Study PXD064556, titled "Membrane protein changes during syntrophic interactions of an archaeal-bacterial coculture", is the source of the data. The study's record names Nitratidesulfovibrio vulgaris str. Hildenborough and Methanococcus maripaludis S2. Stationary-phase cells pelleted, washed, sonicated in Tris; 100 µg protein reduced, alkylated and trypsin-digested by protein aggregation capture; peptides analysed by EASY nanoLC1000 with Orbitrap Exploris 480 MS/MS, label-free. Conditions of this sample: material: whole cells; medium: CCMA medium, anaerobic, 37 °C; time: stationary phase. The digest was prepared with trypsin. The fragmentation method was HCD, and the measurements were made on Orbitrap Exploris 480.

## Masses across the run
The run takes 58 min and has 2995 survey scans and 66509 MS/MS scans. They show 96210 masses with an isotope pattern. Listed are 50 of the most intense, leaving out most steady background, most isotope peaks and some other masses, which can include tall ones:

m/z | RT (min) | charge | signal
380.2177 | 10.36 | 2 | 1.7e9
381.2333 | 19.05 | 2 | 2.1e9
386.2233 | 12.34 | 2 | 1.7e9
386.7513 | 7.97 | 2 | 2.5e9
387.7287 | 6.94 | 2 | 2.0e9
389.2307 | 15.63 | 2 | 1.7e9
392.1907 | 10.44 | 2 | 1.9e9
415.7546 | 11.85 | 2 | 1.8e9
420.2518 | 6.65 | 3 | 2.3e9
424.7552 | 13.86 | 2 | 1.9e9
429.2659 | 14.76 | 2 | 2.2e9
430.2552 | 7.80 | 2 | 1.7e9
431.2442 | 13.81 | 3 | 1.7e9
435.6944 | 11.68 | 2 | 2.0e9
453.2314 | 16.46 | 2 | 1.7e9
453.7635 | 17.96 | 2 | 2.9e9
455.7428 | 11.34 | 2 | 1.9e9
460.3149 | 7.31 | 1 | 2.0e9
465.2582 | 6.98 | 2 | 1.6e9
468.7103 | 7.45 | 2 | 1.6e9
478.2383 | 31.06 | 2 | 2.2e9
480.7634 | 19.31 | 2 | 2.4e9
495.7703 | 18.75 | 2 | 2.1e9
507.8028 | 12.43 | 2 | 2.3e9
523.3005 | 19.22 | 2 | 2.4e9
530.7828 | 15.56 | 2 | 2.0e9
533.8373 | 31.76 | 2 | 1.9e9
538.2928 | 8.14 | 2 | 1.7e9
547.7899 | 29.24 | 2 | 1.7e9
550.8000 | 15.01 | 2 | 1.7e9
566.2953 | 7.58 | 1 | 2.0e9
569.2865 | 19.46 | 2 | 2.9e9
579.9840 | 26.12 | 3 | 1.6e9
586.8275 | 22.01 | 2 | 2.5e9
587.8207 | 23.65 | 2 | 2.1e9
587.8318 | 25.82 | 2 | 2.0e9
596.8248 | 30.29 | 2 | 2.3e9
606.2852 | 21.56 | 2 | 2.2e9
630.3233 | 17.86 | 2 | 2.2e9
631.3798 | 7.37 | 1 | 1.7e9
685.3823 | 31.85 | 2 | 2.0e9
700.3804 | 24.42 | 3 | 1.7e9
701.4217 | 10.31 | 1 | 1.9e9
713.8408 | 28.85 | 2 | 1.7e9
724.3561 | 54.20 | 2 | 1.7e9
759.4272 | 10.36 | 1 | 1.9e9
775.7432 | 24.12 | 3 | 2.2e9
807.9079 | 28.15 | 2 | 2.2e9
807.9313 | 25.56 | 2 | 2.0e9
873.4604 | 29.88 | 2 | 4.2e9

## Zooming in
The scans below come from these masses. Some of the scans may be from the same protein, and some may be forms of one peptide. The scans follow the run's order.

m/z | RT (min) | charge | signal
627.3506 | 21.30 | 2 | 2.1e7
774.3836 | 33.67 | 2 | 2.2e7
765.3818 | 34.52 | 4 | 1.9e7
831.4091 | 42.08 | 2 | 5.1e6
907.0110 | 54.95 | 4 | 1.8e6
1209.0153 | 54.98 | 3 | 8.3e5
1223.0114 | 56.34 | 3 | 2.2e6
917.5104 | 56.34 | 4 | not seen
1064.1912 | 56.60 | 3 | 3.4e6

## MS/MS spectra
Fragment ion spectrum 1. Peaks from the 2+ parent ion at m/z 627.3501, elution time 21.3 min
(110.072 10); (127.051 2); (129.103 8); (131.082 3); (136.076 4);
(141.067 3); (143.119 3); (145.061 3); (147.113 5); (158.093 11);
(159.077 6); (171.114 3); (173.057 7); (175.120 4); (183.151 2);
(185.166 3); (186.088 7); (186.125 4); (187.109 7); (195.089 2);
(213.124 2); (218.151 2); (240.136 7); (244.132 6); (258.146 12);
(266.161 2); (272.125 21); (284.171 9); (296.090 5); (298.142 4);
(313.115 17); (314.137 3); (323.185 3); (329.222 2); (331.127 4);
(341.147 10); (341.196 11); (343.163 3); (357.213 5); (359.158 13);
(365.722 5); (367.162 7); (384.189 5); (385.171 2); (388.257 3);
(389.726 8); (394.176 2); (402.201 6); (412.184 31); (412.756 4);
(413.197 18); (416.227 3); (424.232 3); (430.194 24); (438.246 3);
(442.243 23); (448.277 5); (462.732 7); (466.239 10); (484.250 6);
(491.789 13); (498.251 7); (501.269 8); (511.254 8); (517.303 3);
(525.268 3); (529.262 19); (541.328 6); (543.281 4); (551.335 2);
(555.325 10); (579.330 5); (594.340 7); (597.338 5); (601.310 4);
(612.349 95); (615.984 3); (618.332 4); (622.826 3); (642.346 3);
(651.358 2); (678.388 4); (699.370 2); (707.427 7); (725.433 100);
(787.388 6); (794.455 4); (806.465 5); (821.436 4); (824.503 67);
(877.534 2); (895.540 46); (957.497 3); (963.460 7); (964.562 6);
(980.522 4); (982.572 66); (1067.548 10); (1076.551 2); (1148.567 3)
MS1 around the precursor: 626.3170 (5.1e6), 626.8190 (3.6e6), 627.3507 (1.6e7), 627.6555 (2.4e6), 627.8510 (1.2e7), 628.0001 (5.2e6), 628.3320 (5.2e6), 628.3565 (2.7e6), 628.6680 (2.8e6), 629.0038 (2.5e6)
Match: GDVSAVIGITGHK - 99%
Matched peaks:
- y7, 725.433
- y6, 612.349
- y8, 824.503
- y10, 982.572
- y9, 895.540
- b5-18, 412.184
- b5, 430.194
- y4, 442.243
- b3, 272.125
- b6, 529.262
- y10^2, 491.789
- b4, 359.158
- internal VSA, 258.146
- y3, 341.196
- y5, 555.325
- b4-18, 341.147
- imm(H), 110.072
- y2, 284.171
- y1-18, 129.103
- b6-18, 511.254
- a6, 501.269
- internal VSA-18, 240.136
- b2, 173.057
- internal VS, 187.109
- y7-18, 707.427
- y6-18, 594.340
- y11^2, 541.328
- a5, 402.201
- internal SA, 159.077
- y10-18, 964.562
- a3, 244.132
- y1, 147.113
- y9^2, 448.277
- internal VSAV, 357.213
- y8^2, 412.756
- internal SA-18, 141.067
- internal SA-28, 131.082
- b7, 642.346
- internal AV-28, 143.119
- y3-18, 323.185
- a2, 145.061
- internal AV, 171.114
- y4-18, 424.232
- y2-18, 266.161
- y9-18, 877.534
- b8, 699.370
- internal GH, 195.089
Looks chimeric with: SRTDLHDVAVWNAPSGR/3 at m/z 627.65, with y1 175.120, y4 416.227, y6 601.310, y7 787.388, y9 957.497

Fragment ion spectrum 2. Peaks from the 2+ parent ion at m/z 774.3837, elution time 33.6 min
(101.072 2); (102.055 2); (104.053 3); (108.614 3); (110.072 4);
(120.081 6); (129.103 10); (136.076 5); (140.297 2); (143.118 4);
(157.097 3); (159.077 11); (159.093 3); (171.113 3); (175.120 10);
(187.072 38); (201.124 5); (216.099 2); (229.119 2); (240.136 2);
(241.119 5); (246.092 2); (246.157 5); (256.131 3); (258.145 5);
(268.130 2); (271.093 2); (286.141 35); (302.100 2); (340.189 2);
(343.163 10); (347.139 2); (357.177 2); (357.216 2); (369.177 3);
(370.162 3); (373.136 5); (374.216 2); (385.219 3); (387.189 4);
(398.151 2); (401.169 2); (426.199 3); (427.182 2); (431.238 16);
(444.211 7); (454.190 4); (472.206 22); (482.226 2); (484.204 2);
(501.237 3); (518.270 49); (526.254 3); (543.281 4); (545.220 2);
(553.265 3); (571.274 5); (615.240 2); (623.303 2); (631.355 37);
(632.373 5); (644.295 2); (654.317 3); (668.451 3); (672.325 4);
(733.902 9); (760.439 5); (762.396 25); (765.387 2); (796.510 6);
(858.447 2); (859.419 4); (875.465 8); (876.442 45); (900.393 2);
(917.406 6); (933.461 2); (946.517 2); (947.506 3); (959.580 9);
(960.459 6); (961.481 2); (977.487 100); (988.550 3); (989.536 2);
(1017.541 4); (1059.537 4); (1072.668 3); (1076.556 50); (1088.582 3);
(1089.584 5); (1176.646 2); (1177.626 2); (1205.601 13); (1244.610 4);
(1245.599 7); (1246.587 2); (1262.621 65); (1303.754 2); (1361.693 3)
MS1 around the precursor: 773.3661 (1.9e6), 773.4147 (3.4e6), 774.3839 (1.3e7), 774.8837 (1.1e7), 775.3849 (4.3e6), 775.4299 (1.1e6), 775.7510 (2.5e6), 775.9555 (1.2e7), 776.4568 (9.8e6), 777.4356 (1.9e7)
Match: DAVGEVTNMISGQAR - 99%
Matched peaks:
- y9, 977.487
- y12, 1262.621
- y10, 1076.556
- y5, 518.270
- y8, 876.442
- b2, 187.072
- y6, 631.355
- b3, 286.141
- y7, 762.396
- b5, 472.206
- y4, 431.238
- y11, 1205.601
- a2, 159.077
- y1, 175.120
- internal VG-28, 129.103
- b4, 343.163
- a5, 444.211
- y12-17, 1245.599
- y9-17, 960.459
- b9, 917.406
- y2, 246.157
- b6, 571.274
- a3, 258.145
- internal VT, 201.124
- internal GEVT, 387.189
- y8-17, 859.419
- y10-17, 1059.537
- internal AV-28, 143.118
- y12-18, 1244.610
- b5-18, 454.190
- b7, 672.325
- a6, 543.281
- b6-18, 553.265
- internal AV, 171.113
- y13, 1361.693
- internal VG, 157.097
- imm(M), 104.053
- b7-18, 654.317
- y3, 374.216
- imm(E), 102.055
- b3-18, 268.130
- internal EV, 229.119
- internal TN, 216.099
- imm(Q), 101.072
- internal NM, 246.092
- internal TNM, 347.139
- y12-17^2, 623.303
- internal AVGE, 357.177

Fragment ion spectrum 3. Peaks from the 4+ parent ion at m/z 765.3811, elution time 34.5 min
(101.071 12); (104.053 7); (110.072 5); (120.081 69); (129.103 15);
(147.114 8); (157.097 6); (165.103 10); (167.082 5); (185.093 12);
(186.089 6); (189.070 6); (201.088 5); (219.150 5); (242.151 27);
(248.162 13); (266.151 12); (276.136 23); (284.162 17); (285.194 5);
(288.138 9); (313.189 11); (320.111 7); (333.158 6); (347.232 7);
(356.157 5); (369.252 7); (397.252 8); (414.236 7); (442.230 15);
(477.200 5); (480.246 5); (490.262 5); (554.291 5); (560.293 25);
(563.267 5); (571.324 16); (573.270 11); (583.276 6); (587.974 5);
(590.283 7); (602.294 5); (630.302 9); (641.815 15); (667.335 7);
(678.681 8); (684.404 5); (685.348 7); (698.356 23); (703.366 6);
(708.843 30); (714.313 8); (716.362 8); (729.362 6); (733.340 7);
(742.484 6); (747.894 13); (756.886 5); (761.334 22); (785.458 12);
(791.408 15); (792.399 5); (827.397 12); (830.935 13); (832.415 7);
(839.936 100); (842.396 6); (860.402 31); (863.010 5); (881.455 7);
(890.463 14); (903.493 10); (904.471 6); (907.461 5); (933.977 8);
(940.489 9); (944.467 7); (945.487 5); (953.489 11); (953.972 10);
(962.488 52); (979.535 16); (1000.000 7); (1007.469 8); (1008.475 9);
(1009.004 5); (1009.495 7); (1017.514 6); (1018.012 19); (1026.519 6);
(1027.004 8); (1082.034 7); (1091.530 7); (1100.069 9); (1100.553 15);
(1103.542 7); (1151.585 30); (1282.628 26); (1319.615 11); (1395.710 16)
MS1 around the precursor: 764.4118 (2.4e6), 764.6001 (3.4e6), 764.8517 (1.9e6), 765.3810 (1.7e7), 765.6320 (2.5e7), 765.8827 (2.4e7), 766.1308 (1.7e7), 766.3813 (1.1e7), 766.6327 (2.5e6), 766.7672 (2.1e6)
Match: AGLAEMGMVFQGSTPSVIMGDGHTISHVTK - 99%
Matched peaks:
- y16^2, 839.936
- imm(F), 120.081
- y19^2, 962.488
- b9, 860.402
- y11, 1151.585
- b3, 242.151
- y12, 1282.628
- y16^3, 560.293
- y13^2, 698.356
- internal FQ, 276.136
- b8, 761.334
- y20-17^2, 1018.012
- internal PSV, 284.162
- y5, 571.324
- y9, 979.535
- y13, 1395.710
- y15^2, 791.408
- b5, 442.230
- y12^2, 641.815
- y1-18, 129.103
- y17^2, 890.463
- y2, 248.162
- y14^2, 747.894
- y16-18^2, 830.935
- internal PSV-18, 266.151
- y7, 785.458
- internal PS, 185.093
- a2, 101.071
- b6, 573.270
- y19-18^2, 953.489
- b4, 313.189
- y19-17^2, 953.972
- b7, 630.302
- internal GMV, 288.138
- b10 isotope, 1008.475
- b10, 1007.469
- y18^2, 933.977
- y1, 147.114
- a8, 733.340
- y3, 347.232
- imm(M), 104.053
- a5, 414.236
- internal MGM, 320.111
- y21-17^2, 1091.530
- y17-18^2, 881.455
- b9-18, 842.396
- y20^2, 1026.519
- internal FQG, 333.158
- internal PS-28, 157.097
- internal QG, 186.089
- internal MG, 189.070
- y20-18^2, 1017.514
- a4, 285.194
- internal PS-18, 167.082
- internal AE, 201.088
- y6, 684.404
- y5-17, 554.291
- imm(H), 110.072

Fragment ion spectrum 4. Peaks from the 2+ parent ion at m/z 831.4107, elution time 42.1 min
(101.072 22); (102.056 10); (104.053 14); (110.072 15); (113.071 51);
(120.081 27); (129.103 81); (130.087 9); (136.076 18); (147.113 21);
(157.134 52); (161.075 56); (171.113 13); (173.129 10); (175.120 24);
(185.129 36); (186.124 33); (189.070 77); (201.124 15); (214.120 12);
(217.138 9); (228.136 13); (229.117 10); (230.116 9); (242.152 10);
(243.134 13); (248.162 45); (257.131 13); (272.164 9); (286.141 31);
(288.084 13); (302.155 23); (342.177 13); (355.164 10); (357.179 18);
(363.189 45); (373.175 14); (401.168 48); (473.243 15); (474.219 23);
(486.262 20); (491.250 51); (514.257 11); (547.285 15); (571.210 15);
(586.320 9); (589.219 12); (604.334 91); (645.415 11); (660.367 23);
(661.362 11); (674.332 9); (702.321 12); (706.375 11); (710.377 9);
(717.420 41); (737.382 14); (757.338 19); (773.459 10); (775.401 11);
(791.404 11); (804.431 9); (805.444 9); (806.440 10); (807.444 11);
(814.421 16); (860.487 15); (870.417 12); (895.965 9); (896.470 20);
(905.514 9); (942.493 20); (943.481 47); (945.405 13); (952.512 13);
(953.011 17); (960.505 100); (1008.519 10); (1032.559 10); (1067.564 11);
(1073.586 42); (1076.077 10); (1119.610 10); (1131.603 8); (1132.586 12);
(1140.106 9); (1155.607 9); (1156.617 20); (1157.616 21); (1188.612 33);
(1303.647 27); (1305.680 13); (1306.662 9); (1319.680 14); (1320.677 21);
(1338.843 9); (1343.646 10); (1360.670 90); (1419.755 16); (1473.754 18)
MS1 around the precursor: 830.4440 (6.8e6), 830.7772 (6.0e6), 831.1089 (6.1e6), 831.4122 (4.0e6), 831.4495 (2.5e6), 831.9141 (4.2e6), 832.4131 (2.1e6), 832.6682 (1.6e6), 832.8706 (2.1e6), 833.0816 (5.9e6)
Match: GMLGDDIQDILQDTK - 99%
Matched peaks:
- y8, 960.505
- y5, 604.334
- y12, 1360.670
- y1-18, 129.103
- b2, 189.070
- a2, 161.075
- y4, 491.250
- internal LGDD, 401.168
- y8-17, 943.481
- y3, 363.189
- y2, 248.162
- y9, 1073.586
- y6, 717.420
- y10, 1188.612
- internal LGD, 286.141
- y11, 1303.647
- b3, 302.155
- y4-17, 474.219
- imm(Q), 101.072
- y1, 147.113
- y8-18, 942.493
- internal DIQ, 357.179
- y13, 1473.754
- y4-18, 473.243
- imm(M), 104.053
- y13^2, 737.382
- internal GDD, 288.084
- internal LG, 171.113
- b9, 945.405
- b7, 702.321
- y12-17, 1343.646
- internal IQ, 242.152
- y1-17, 130.087
- y5-18, 586.320

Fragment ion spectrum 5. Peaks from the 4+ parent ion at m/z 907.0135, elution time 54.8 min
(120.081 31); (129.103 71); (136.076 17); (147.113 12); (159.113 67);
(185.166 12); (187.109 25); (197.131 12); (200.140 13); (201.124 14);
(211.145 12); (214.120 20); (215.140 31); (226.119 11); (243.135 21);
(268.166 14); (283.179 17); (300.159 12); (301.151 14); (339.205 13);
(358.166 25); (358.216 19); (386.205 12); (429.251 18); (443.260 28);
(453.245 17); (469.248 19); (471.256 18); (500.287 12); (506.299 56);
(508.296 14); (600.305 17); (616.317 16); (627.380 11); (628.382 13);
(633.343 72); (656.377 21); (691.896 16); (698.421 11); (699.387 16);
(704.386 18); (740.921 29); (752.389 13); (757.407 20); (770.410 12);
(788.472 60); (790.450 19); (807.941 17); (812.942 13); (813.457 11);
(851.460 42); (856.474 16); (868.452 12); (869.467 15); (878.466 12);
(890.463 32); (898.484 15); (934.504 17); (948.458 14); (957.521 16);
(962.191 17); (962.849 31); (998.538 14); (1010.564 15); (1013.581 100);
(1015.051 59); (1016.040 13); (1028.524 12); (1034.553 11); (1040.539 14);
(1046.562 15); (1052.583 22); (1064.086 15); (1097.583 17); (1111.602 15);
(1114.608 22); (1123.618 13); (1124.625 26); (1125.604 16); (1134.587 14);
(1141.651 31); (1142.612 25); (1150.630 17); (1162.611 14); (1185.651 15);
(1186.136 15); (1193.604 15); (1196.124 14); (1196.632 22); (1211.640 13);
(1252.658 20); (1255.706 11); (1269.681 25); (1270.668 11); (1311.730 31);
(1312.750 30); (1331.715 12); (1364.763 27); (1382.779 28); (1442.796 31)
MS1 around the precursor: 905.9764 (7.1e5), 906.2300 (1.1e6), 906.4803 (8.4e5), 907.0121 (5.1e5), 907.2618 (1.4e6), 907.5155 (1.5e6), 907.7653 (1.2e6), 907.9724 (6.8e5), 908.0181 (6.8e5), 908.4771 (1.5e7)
Match: SVNGIEVAKPFIAATVNVLSTMAGIQPQPGKPYVK - 90%
Matched peaks:
- y9, 1013.581
- y1-18, 129.103
- a2, 159.113
- y7, 788.472
- y4, 506.299
- y16^2, 851.460
- y12, 1311.730
- imm(F), 120.081
- y10, 1141.651
- internal IE-28, 215.140
- b15-18^2, 740.921
- y13, 1382.779
- a5, 443.260
- b11-18, 1124.625
- b11, 1142.612
- b4, 358.166
- b2, 187.109
- y21^2, 1114.608
- internal IE, 243.135
- y12^2, 656.377
- internal VN, 214.120
- y14^2, 757.407
- b16-18^2, 790.450
- internal PFI, 358.216
- b5, 471.256
- internal PFIA, 429.251
- y15^2, 807.941
- imm(Y), 136.076
- internal PGK, 283.179
- b5-18, 453.245
- b6, 600.305
- y18^2, 957.521
- b17^2, 856.474
- y13^2, 691.896
- b14^2, 699.387
- b11-17, 1125.604
- y23^2, 1185.651
- b9, 898.484
- y20^2, 1064.086
- b24^2, 1186.136
- b3, 301.151
- internal TV, 201.124
- internal IQP, 339.205
- internal AK, 200.140
- b8-18, 752.389
- b8, 770.410
- internal ATVN, 386.205
- internal PFIAA, 500.287
- y1, 147.113
- internal QP, 226.119
- b12, 1255.706

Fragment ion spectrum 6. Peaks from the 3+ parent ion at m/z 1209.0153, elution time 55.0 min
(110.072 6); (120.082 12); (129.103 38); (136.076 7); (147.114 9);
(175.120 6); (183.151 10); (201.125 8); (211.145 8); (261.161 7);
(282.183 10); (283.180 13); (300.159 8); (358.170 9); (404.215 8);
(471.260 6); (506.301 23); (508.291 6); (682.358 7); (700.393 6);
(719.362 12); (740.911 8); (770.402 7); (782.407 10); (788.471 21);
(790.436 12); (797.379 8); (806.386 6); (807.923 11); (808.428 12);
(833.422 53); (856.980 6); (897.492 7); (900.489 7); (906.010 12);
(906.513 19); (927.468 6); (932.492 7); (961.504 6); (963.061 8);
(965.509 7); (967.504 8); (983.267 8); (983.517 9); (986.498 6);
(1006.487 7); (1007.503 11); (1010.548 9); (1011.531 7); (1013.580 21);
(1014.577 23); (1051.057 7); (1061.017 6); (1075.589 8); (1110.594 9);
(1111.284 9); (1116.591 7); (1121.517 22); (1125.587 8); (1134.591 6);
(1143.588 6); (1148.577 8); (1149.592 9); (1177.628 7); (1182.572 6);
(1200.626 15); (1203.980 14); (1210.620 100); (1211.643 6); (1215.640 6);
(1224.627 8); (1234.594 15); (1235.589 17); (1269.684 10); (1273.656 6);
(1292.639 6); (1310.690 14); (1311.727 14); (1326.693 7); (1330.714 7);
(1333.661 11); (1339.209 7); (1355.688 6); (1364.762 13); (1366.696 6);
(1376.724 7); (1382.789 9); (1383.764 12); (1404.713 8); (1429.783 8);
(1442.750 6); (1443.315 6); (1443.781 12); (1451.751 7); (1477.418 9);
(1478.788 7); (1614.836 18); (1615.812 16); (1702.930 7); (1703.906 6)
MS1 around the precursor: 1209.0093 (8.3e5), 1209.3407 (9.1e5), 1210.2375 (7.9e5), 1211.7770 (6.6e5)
The same neutral mass as scan 5, in a different charge state and at about the same time. Shared peaks include scan 5's b8, y1, y4, y7, y9, y12, y13 and y15^2.
Match: SVNGIEVAKPFIAATVNVLSTMAGIQPQPGKPYVK - 90%
Matched peaks:
- y1-18, 129.103
- y9 isotope, 1014.577
- y4, 506.301
- y9, 1013.580
- y7, 788.471
- b18^2 isotope, 906.513
- y15, 1614.836
- y12, 1311.727
- internal PGK, 283.180
- imm(F), 120.082
- b18^2, 906.010
- y15^2 isotope, 808.428
- b16-18^2, 790.436
- y15^2, 807.923
- y13, 1382.789
- b4, 358.170
- y1, 147.114
- b11-17, 1125.587
- b15-18^2, 740.911
- internal GIE, 300.159
- b24-17^2, 1177.628
- imm(Y), 136.076
- b18-17^2, 897.492
- b8, 770.402
- internal PQPGK, 508.291
- b5, 471.260

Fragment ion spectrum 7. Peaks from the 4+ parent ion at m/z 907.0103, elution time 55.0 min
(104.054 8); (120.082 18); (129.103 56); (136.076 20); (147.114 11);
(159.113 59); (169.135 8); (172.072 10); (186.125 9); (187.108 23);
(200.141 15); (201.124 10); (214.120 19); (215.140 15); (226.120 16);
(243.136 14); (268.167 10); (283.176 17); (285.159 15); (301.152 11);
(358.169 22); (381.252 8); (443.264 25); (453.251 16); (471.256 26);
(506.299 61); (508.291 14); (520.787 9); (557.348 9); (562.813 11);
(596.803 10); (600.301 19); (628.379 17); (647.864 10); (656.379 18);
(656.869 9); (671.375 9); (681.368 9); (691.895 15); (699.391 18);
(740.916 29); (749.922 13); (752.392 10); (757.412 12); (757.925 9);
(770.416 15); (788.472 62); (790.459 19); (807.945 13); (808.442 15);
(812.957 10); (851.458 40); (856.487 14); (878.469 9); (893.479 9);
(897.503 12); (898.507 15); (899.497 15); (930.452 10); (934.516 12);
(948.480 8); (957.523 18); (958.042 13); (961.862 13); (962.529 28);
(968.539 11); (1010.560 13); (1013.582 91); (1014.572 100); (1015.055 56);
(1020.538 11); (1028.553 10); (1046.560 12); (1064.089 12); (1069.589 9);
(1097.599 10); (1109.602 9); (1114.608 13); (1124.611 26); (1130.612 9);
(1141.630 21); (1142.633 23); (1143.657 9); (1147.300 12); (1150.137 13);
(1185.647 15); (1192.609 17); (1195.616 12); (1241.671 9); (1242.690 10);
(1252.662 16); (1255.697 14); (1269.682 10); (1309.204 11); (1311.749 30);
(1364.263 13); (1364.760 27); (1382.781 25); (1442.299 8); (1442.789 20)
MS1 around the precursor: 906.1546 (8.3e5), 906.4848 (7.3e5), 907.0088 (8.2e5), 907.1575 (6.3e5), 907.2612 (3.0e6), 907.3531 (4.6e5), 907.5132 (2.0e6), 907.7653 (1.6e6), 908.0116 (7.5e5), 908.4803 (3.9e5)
Same neutral mass as scan 6, at another charge and at about the same time. Recurring here: that scan's b5, b8, y1, y4, y7, y9, y12 and y13.
Match: SVNGIEVAKPFIAATVNVLSTMAGIQPQPGKPYVK - 99%
Matched peaks:
- y9, 1013.582
- y7, 788.472
- y4, 506.299
- a2, 159.113
- y1-18, 129.103
- y16^2, 851.458
- y12, 1311.749
- b15-18^2, 740.916
- y26^2 isotope, 1364.760
- b5, 471.256
- b11-18, 1124.611
- y13, 1382.781
- a5, 443.264
- b2, 187.108
- b11, 1142.633
- b4, 358.169
- y10, 1141.630
- imm(Y), 136.076
- b6, 600.301
- b16-18^2, 790.459
- internal VN, 214.120
- imm(F), 120.082
- b14^2, 699.391
- y12^2, 656.379
- y18^2, 957.523
- internal PGK, 283.176
- b5-18, 453.251
- internal QP, 226.120
- b8, 770.416
- y15^2 isotope, 808.442
- internal NGI, 285.159
- internal IE-28, 215.140
- b9, 898.507
- y23^2, 1185.647
- internal AK, 200.141
- y13^2, 691.895
- y8-17, 899.497
- internal PQPGK, 508.291
- internal IE, 243.136
- b17^2, 856.487
- b12, 1255.697
- y22^2, 1150.137
- y26^2, 1364.263
- y15^2, 807.945
- y21^2, 1114.608
- b15^2, 749.922
- y20^2, 1064.089
- b18-17^2, 897.503
- y14^2, 757.412
- b3, 301.152
- y1, 147.114
- b11-18^2, 562.813
- internal NG, 172.072
- b8-18, 752.392
- internal TV, 201.124
- b25^2, 1242.690
- y12-17^2, 647.864
- internal GK, 186.125
- b7-18, 681.368
- imm(M), 104.054

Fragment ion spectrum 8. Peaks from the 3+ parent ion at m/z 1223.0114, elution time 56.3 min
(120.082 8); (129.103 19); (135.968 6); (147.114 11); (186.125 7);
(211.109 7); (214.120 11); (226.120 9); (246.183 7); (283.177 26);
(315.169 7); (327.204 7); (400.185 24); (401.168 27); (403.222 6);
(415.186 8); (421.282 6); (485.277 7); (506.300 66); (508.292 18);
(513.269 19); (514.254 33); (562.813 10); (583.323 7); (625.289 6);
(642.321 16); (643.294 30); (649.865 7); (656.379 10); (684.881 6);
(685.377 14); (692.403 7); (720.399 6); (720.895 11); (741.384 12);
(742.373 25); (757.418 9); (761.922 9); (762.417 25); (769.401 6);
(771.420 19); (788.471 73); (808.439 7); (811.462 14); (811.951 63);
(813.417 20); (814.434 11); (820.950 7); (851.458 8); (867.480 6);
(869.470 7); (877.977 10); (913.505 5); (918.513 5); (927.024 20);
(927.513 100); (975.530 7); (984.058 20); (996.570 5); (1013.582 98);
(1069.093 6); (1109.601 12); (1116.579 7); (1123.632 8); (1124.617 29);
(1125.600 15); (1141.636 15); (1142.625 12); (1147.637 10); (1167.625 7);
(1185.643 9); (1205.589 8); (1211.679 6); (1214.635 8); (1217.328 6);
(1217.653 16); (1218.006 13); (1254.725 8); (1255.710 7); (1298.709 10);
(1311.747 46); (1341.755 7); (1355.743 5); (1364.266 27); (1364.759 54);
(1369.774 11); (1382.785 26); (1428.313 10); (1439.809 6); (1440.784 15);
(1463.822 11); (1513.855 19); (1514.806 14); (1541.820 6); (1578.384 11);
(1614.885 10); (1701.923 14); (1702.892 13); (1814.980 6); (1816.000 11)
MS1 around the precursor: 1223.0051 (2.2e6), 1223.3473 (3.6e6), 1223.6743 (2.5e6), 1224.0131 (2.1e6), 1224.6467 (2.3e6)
Against scan 5, the neutral mass is about 41.99 Da heavier. The peaks in common include scan 5's y9, y10, y12, y12^2, y13, y14^2, y16^2 and y23^2.
Match: [Acetyl]-SVNGIEVAKPFIAATVNVLSTMAGIQPQPGKPYVK - 99%
Matched peaks:
- y9, 1013.582
- y7, 788.471
- y4, 506.300
- b16-17^2, 811.951
- y26^2 isotope, 1364.759
- y12, 1311.747
- y10-17, 1124.617
- y26^2, 1364.266
- y13, 1382.785
- internal PGK, 283.177
- b15-17^2, 762.417
- b4, 400.185
- b18^2, 927.024
- b5, 513.269
- y1-18, 129.103
- internal PQPGK, 508.292
- precursor-17^3 isotope, 1217.653
- b6, 642.321
- y10, 1141.636
- y16, 1701.923
- b16-18^2, 811.462
- b33-17^2, 1702.892
- b7, 741.384
- y28^2, 1463.822
- internal VN, 214.120
- y1, 147.114
- y27^2, 1428.313
- y15, 1614.885
- y12^2, 656.379
- y10-17^2, 562.813
- internal QP, 226.120
- y23^2, 1185.643
- b15-18^2, 761.922
- y14^2, 757.418
- y16^2, 851.458
- imm(F), 120.082
- y11, 1254.725
- b2-18, 211.109
- y2, 246.183
- internal GK, 186.125
- b11-17, 1167.625
- internal NVL, 327.204
- a3, 315.169
- a5, 485.277
- b14^2, 720.399
- b21-17^2, 1069.093
- y17, 1814.980
- b13^2, 684.881
- b6-17, 625.289
- b14, 1439.809
- precursor-17^3, 1217.328
- y26-17^2, 1355.743
- y9-17, 996.570
- b18-17^2, 918.513

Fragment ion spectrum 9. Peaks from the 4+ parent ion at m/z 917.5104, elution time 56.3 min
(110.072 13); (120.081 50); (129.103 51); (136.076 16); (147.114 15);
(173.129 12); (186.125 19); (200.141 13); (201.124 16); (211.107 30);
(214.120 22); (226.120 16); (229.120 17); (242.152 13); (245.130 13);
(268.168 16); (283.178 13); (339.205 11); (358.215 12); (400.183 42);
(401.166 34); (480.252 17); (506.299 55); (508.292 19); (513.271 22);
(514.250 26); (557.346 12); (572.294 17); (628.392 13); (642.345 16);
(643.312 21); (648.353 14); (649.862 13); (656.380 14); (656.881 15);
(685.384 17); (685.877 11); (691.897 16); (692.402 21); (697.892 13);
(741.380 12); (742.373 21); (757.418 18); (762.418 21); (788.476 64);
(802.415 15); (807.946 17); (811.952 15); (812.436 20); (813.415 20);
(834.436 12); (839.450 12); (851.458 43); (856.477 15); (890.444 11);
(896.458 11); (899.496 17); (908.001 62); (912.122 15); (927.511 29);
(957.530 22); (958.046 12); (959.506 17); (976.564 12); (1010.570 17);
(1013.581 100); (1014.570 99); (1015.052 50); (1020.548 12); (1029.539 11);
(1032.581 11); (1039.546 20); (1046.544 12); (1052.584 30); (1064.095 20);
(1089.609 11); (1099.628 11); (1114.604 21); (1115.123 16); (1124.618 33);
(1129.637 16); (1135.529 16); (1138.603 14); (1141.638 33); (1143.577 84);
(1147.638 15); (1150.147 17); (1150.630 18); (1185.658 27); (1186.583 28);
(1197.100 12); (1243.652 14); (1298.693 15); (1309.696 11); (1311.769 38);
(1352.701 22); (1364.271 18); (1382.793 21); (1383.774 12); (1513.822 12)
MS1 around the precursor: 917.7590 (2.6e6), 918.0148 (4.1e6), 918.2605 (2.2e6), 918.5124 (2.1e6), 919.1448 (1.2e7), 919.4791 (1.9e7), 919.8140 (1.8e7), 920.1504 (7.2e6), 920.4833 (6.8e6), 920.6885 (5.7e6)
Same neutral mass as scan 8, at another charge and at about the same time. Recurring here: scan 8's y10, y12, y12^2, y13, y14^2, y16^2, y23^2 and y26^2.
Match: [Acetyl]-SVNGIEVAKPFIAATVNVLSTMAGIQPQPGKPYVK - 99%
Matched peaks:
- y9, 1013.581
- y19^2, 1014.570
- y7, 788.476
- y17^2, 908.001
- y4, 506.299
- y1-18, 129.103
- imm(F), 120.081
- y16^2, 851.458
- b4, 400.183
- y12, 1311.769
- y10-17, 1124.618
- y10, 1141.638
- b2-18, 211.107
- y23^2, 1185.658
- b5, 513.271
- y18^2, 957.530
- internal VN, 214.120
- y21^2, 1114.604
- y13^2 isotope, 692.402
- y13, 1382.793
- b15-17^2, 762.418
- y20^2, 1064.095
- internal PQPGK, 508.292
- internal GK, 186.125
- y26^2, 1364.271
- y14^2, 757.418
- b2, 229.120
- y22^2, 1150.147
- y8-17, 899.496
- y15^2, 807.946
- internal QP, 226.120
- imm(Y), 136.076
- a2, 201.124
- y13^2, 691.897
- y1, 147.114
- y12^2 isotope, 656.881
- b16-17^2, 811.952
- y12^2, 656.380
- internal PF, 245.130
- internal PGK, 283.178
- internal AK, 200.141
- internal IQ, 242.152
- b7, 741.380
- internal PFI, 358.215
- y14, 1513.822
- b10-17, 1020.548
- internal IQP, 339.205

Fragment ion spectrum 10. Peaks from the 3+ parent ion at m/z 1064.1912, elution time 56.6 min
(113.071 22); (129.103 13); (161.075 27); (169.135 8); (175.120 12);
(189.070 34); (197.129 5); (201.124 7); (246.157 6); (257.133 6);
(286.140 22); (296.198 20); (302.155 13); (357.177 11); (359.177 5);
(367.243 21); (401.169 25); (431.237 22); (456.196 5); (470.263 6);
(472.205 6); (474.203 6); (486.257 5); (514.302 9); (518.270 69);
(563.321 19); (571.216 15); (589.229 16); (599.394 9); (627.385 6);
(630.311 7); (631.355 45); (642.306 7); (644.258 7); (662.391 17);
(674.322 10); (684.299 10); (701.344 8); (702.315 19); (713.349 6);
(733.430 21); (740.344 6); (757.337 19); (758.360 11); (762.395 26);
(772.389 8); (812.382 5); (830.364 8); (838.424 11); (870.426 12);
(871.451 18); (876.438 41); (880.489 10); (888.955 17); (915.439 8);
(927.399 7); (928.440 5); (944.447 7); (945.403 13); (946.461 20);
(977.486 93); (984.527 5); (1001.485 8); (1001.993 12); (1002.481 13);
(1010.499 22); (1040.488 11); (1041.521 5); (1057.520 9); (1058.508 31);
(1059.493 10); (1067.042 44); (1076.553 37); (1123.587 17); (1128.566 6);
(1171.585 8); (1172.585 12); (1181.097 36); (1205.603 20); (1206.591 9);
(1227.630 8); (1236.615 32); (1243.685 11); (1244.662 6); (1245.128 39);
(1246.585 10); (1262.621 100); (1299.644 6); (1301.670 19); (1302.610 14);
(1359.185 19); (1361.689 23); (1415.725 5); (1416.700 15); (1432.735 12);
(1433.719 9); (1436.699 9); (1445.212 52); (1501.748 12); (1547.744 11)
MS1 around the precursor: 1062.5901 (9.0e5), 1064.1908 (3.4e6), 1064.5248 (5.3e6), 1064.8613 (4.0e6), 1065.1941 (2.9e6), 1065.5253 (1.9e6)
Against scan 4, this peptide measures about 1528.74 Da heavier. Shared peaks include scan 4's b2, b3, b7 and b9. Moved by the same mass, divided by the ion's charge: scan 4's y13^2 to 1501.748 (y28^2 here).
Match: GMLGDDIQDILQDTKDAVGEVTNMISGQAR - 99%
Matched peaks:
- y12, 1262.621
- y9, 977.486
- y5, 518.270
- y27^2, 1445.212
- y6, 631.355
- y20^2, 1067.042
- y8, 876.438
- y23^2, 1245.128
- y10, 1076.553
- y22^2, 1181.097
- b2, 189.070
- y23-17^2, 1236.615
- precursor-17^3, 1058.508
- a2, 161.075
- y7, 762.395
- internal LGDD, 401.169
- y13, 1361.689
- internal LGD, 286.140
- y4, 431.237
- y19^2, 1010.499
- y11, 1205.603
- y18^2, 946.461
- y24^2, 1301.670
- b7, 702.315
- y25^2, 1359.185
- y17^2, 888.955
- y21^2, 1123.587
- b6, 589.229
- y26^2, 1416.700
- b6-18, 571.216
- b3, 302.155
- b9, 945.403
- y28^2, 1501.748
- y1, 175.120
- y22-17^2, 1172.585
- y14, 1432.735
- y19-17^2, 1001.993
- internal DIQ, 357.177
- b10-18, 1040.488
- y16^2, 838.424
- y15, 1547.744
- a7, 674.322
- b7-18, 684.299
- y27-17^2, 1436.699
- b8, 830.364
- y19-18^2, 1001.485
- b17^2, 915.439
- b11, 1171.585
- b9-18, 927.399
- internal VT, 201.124
- b5, 474.203
- internal DDIQ, 472.205
- b12, 1299.644
- internal IQDI, 470.263
- y2, 246.157
- b4, 359.177
- b5-18, 456.196

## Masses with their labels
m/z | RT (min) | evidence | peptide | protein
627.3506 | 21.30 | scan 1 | GDVSAVIGITGHK | Chemotaxis protein CheX, putative (Q72FB2)
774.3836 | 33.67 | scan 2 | DAVGEVTNMISGQAR | Chemotaxis protein CheX, putative (Q72FB2)
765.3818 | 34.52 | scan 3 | AGLAEMGMVFQGSTPSVIMGDGHTISHVTK | Chemotaxis protein CheX, putative (Q72FB2)
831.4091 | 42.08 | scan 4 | GMLGDDIQDILQDTK | Chemotaxis protein CheX, putative (Q72FB2)
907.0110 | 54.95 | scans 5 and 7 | SVNGIEVAKPFIAATVNVLSTMAGIQPQPGKPYVK | Chemotaxis protein CheX, putative (Q72FB2)
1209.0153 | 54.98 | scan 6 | SVNGIEVAKPFIAATVNVLSTMAGIQPQPGKPYVK | Chemotaxis protein CheX, putative (Q72FB2)
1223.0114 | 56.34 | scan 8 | [Acetyl]-SVNGIEVAKPFIAATVNVLSTMAGIQPQPGKPYVK | Chemotaxis protein CheX, putative (Q72FB2)
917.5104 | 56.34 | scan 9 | [Acetyl]-SVNGIEVAKPFIAATVNVLSTMAGIQPQPGKPYVK | Chemotaxis protein CheX, putative (Q72FB2)
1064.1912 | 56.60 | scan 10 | GMLGDDIQDILQDTKDAVGEVTNMISGQAR | Chemotaxis protein CheX, putative (Q72FB2)

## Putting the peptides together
- Scans 1, 2, 3, 4, 5, 6, 7, 8, 9 and 10: 6 peptides of Chemotaxis protein CheX, putative (DVU_0302, Q72FB2, Nitratidesulfovibrio vulgaris). These scans cover residues 2-36, 43-55 and 74-133 of its 155 residues.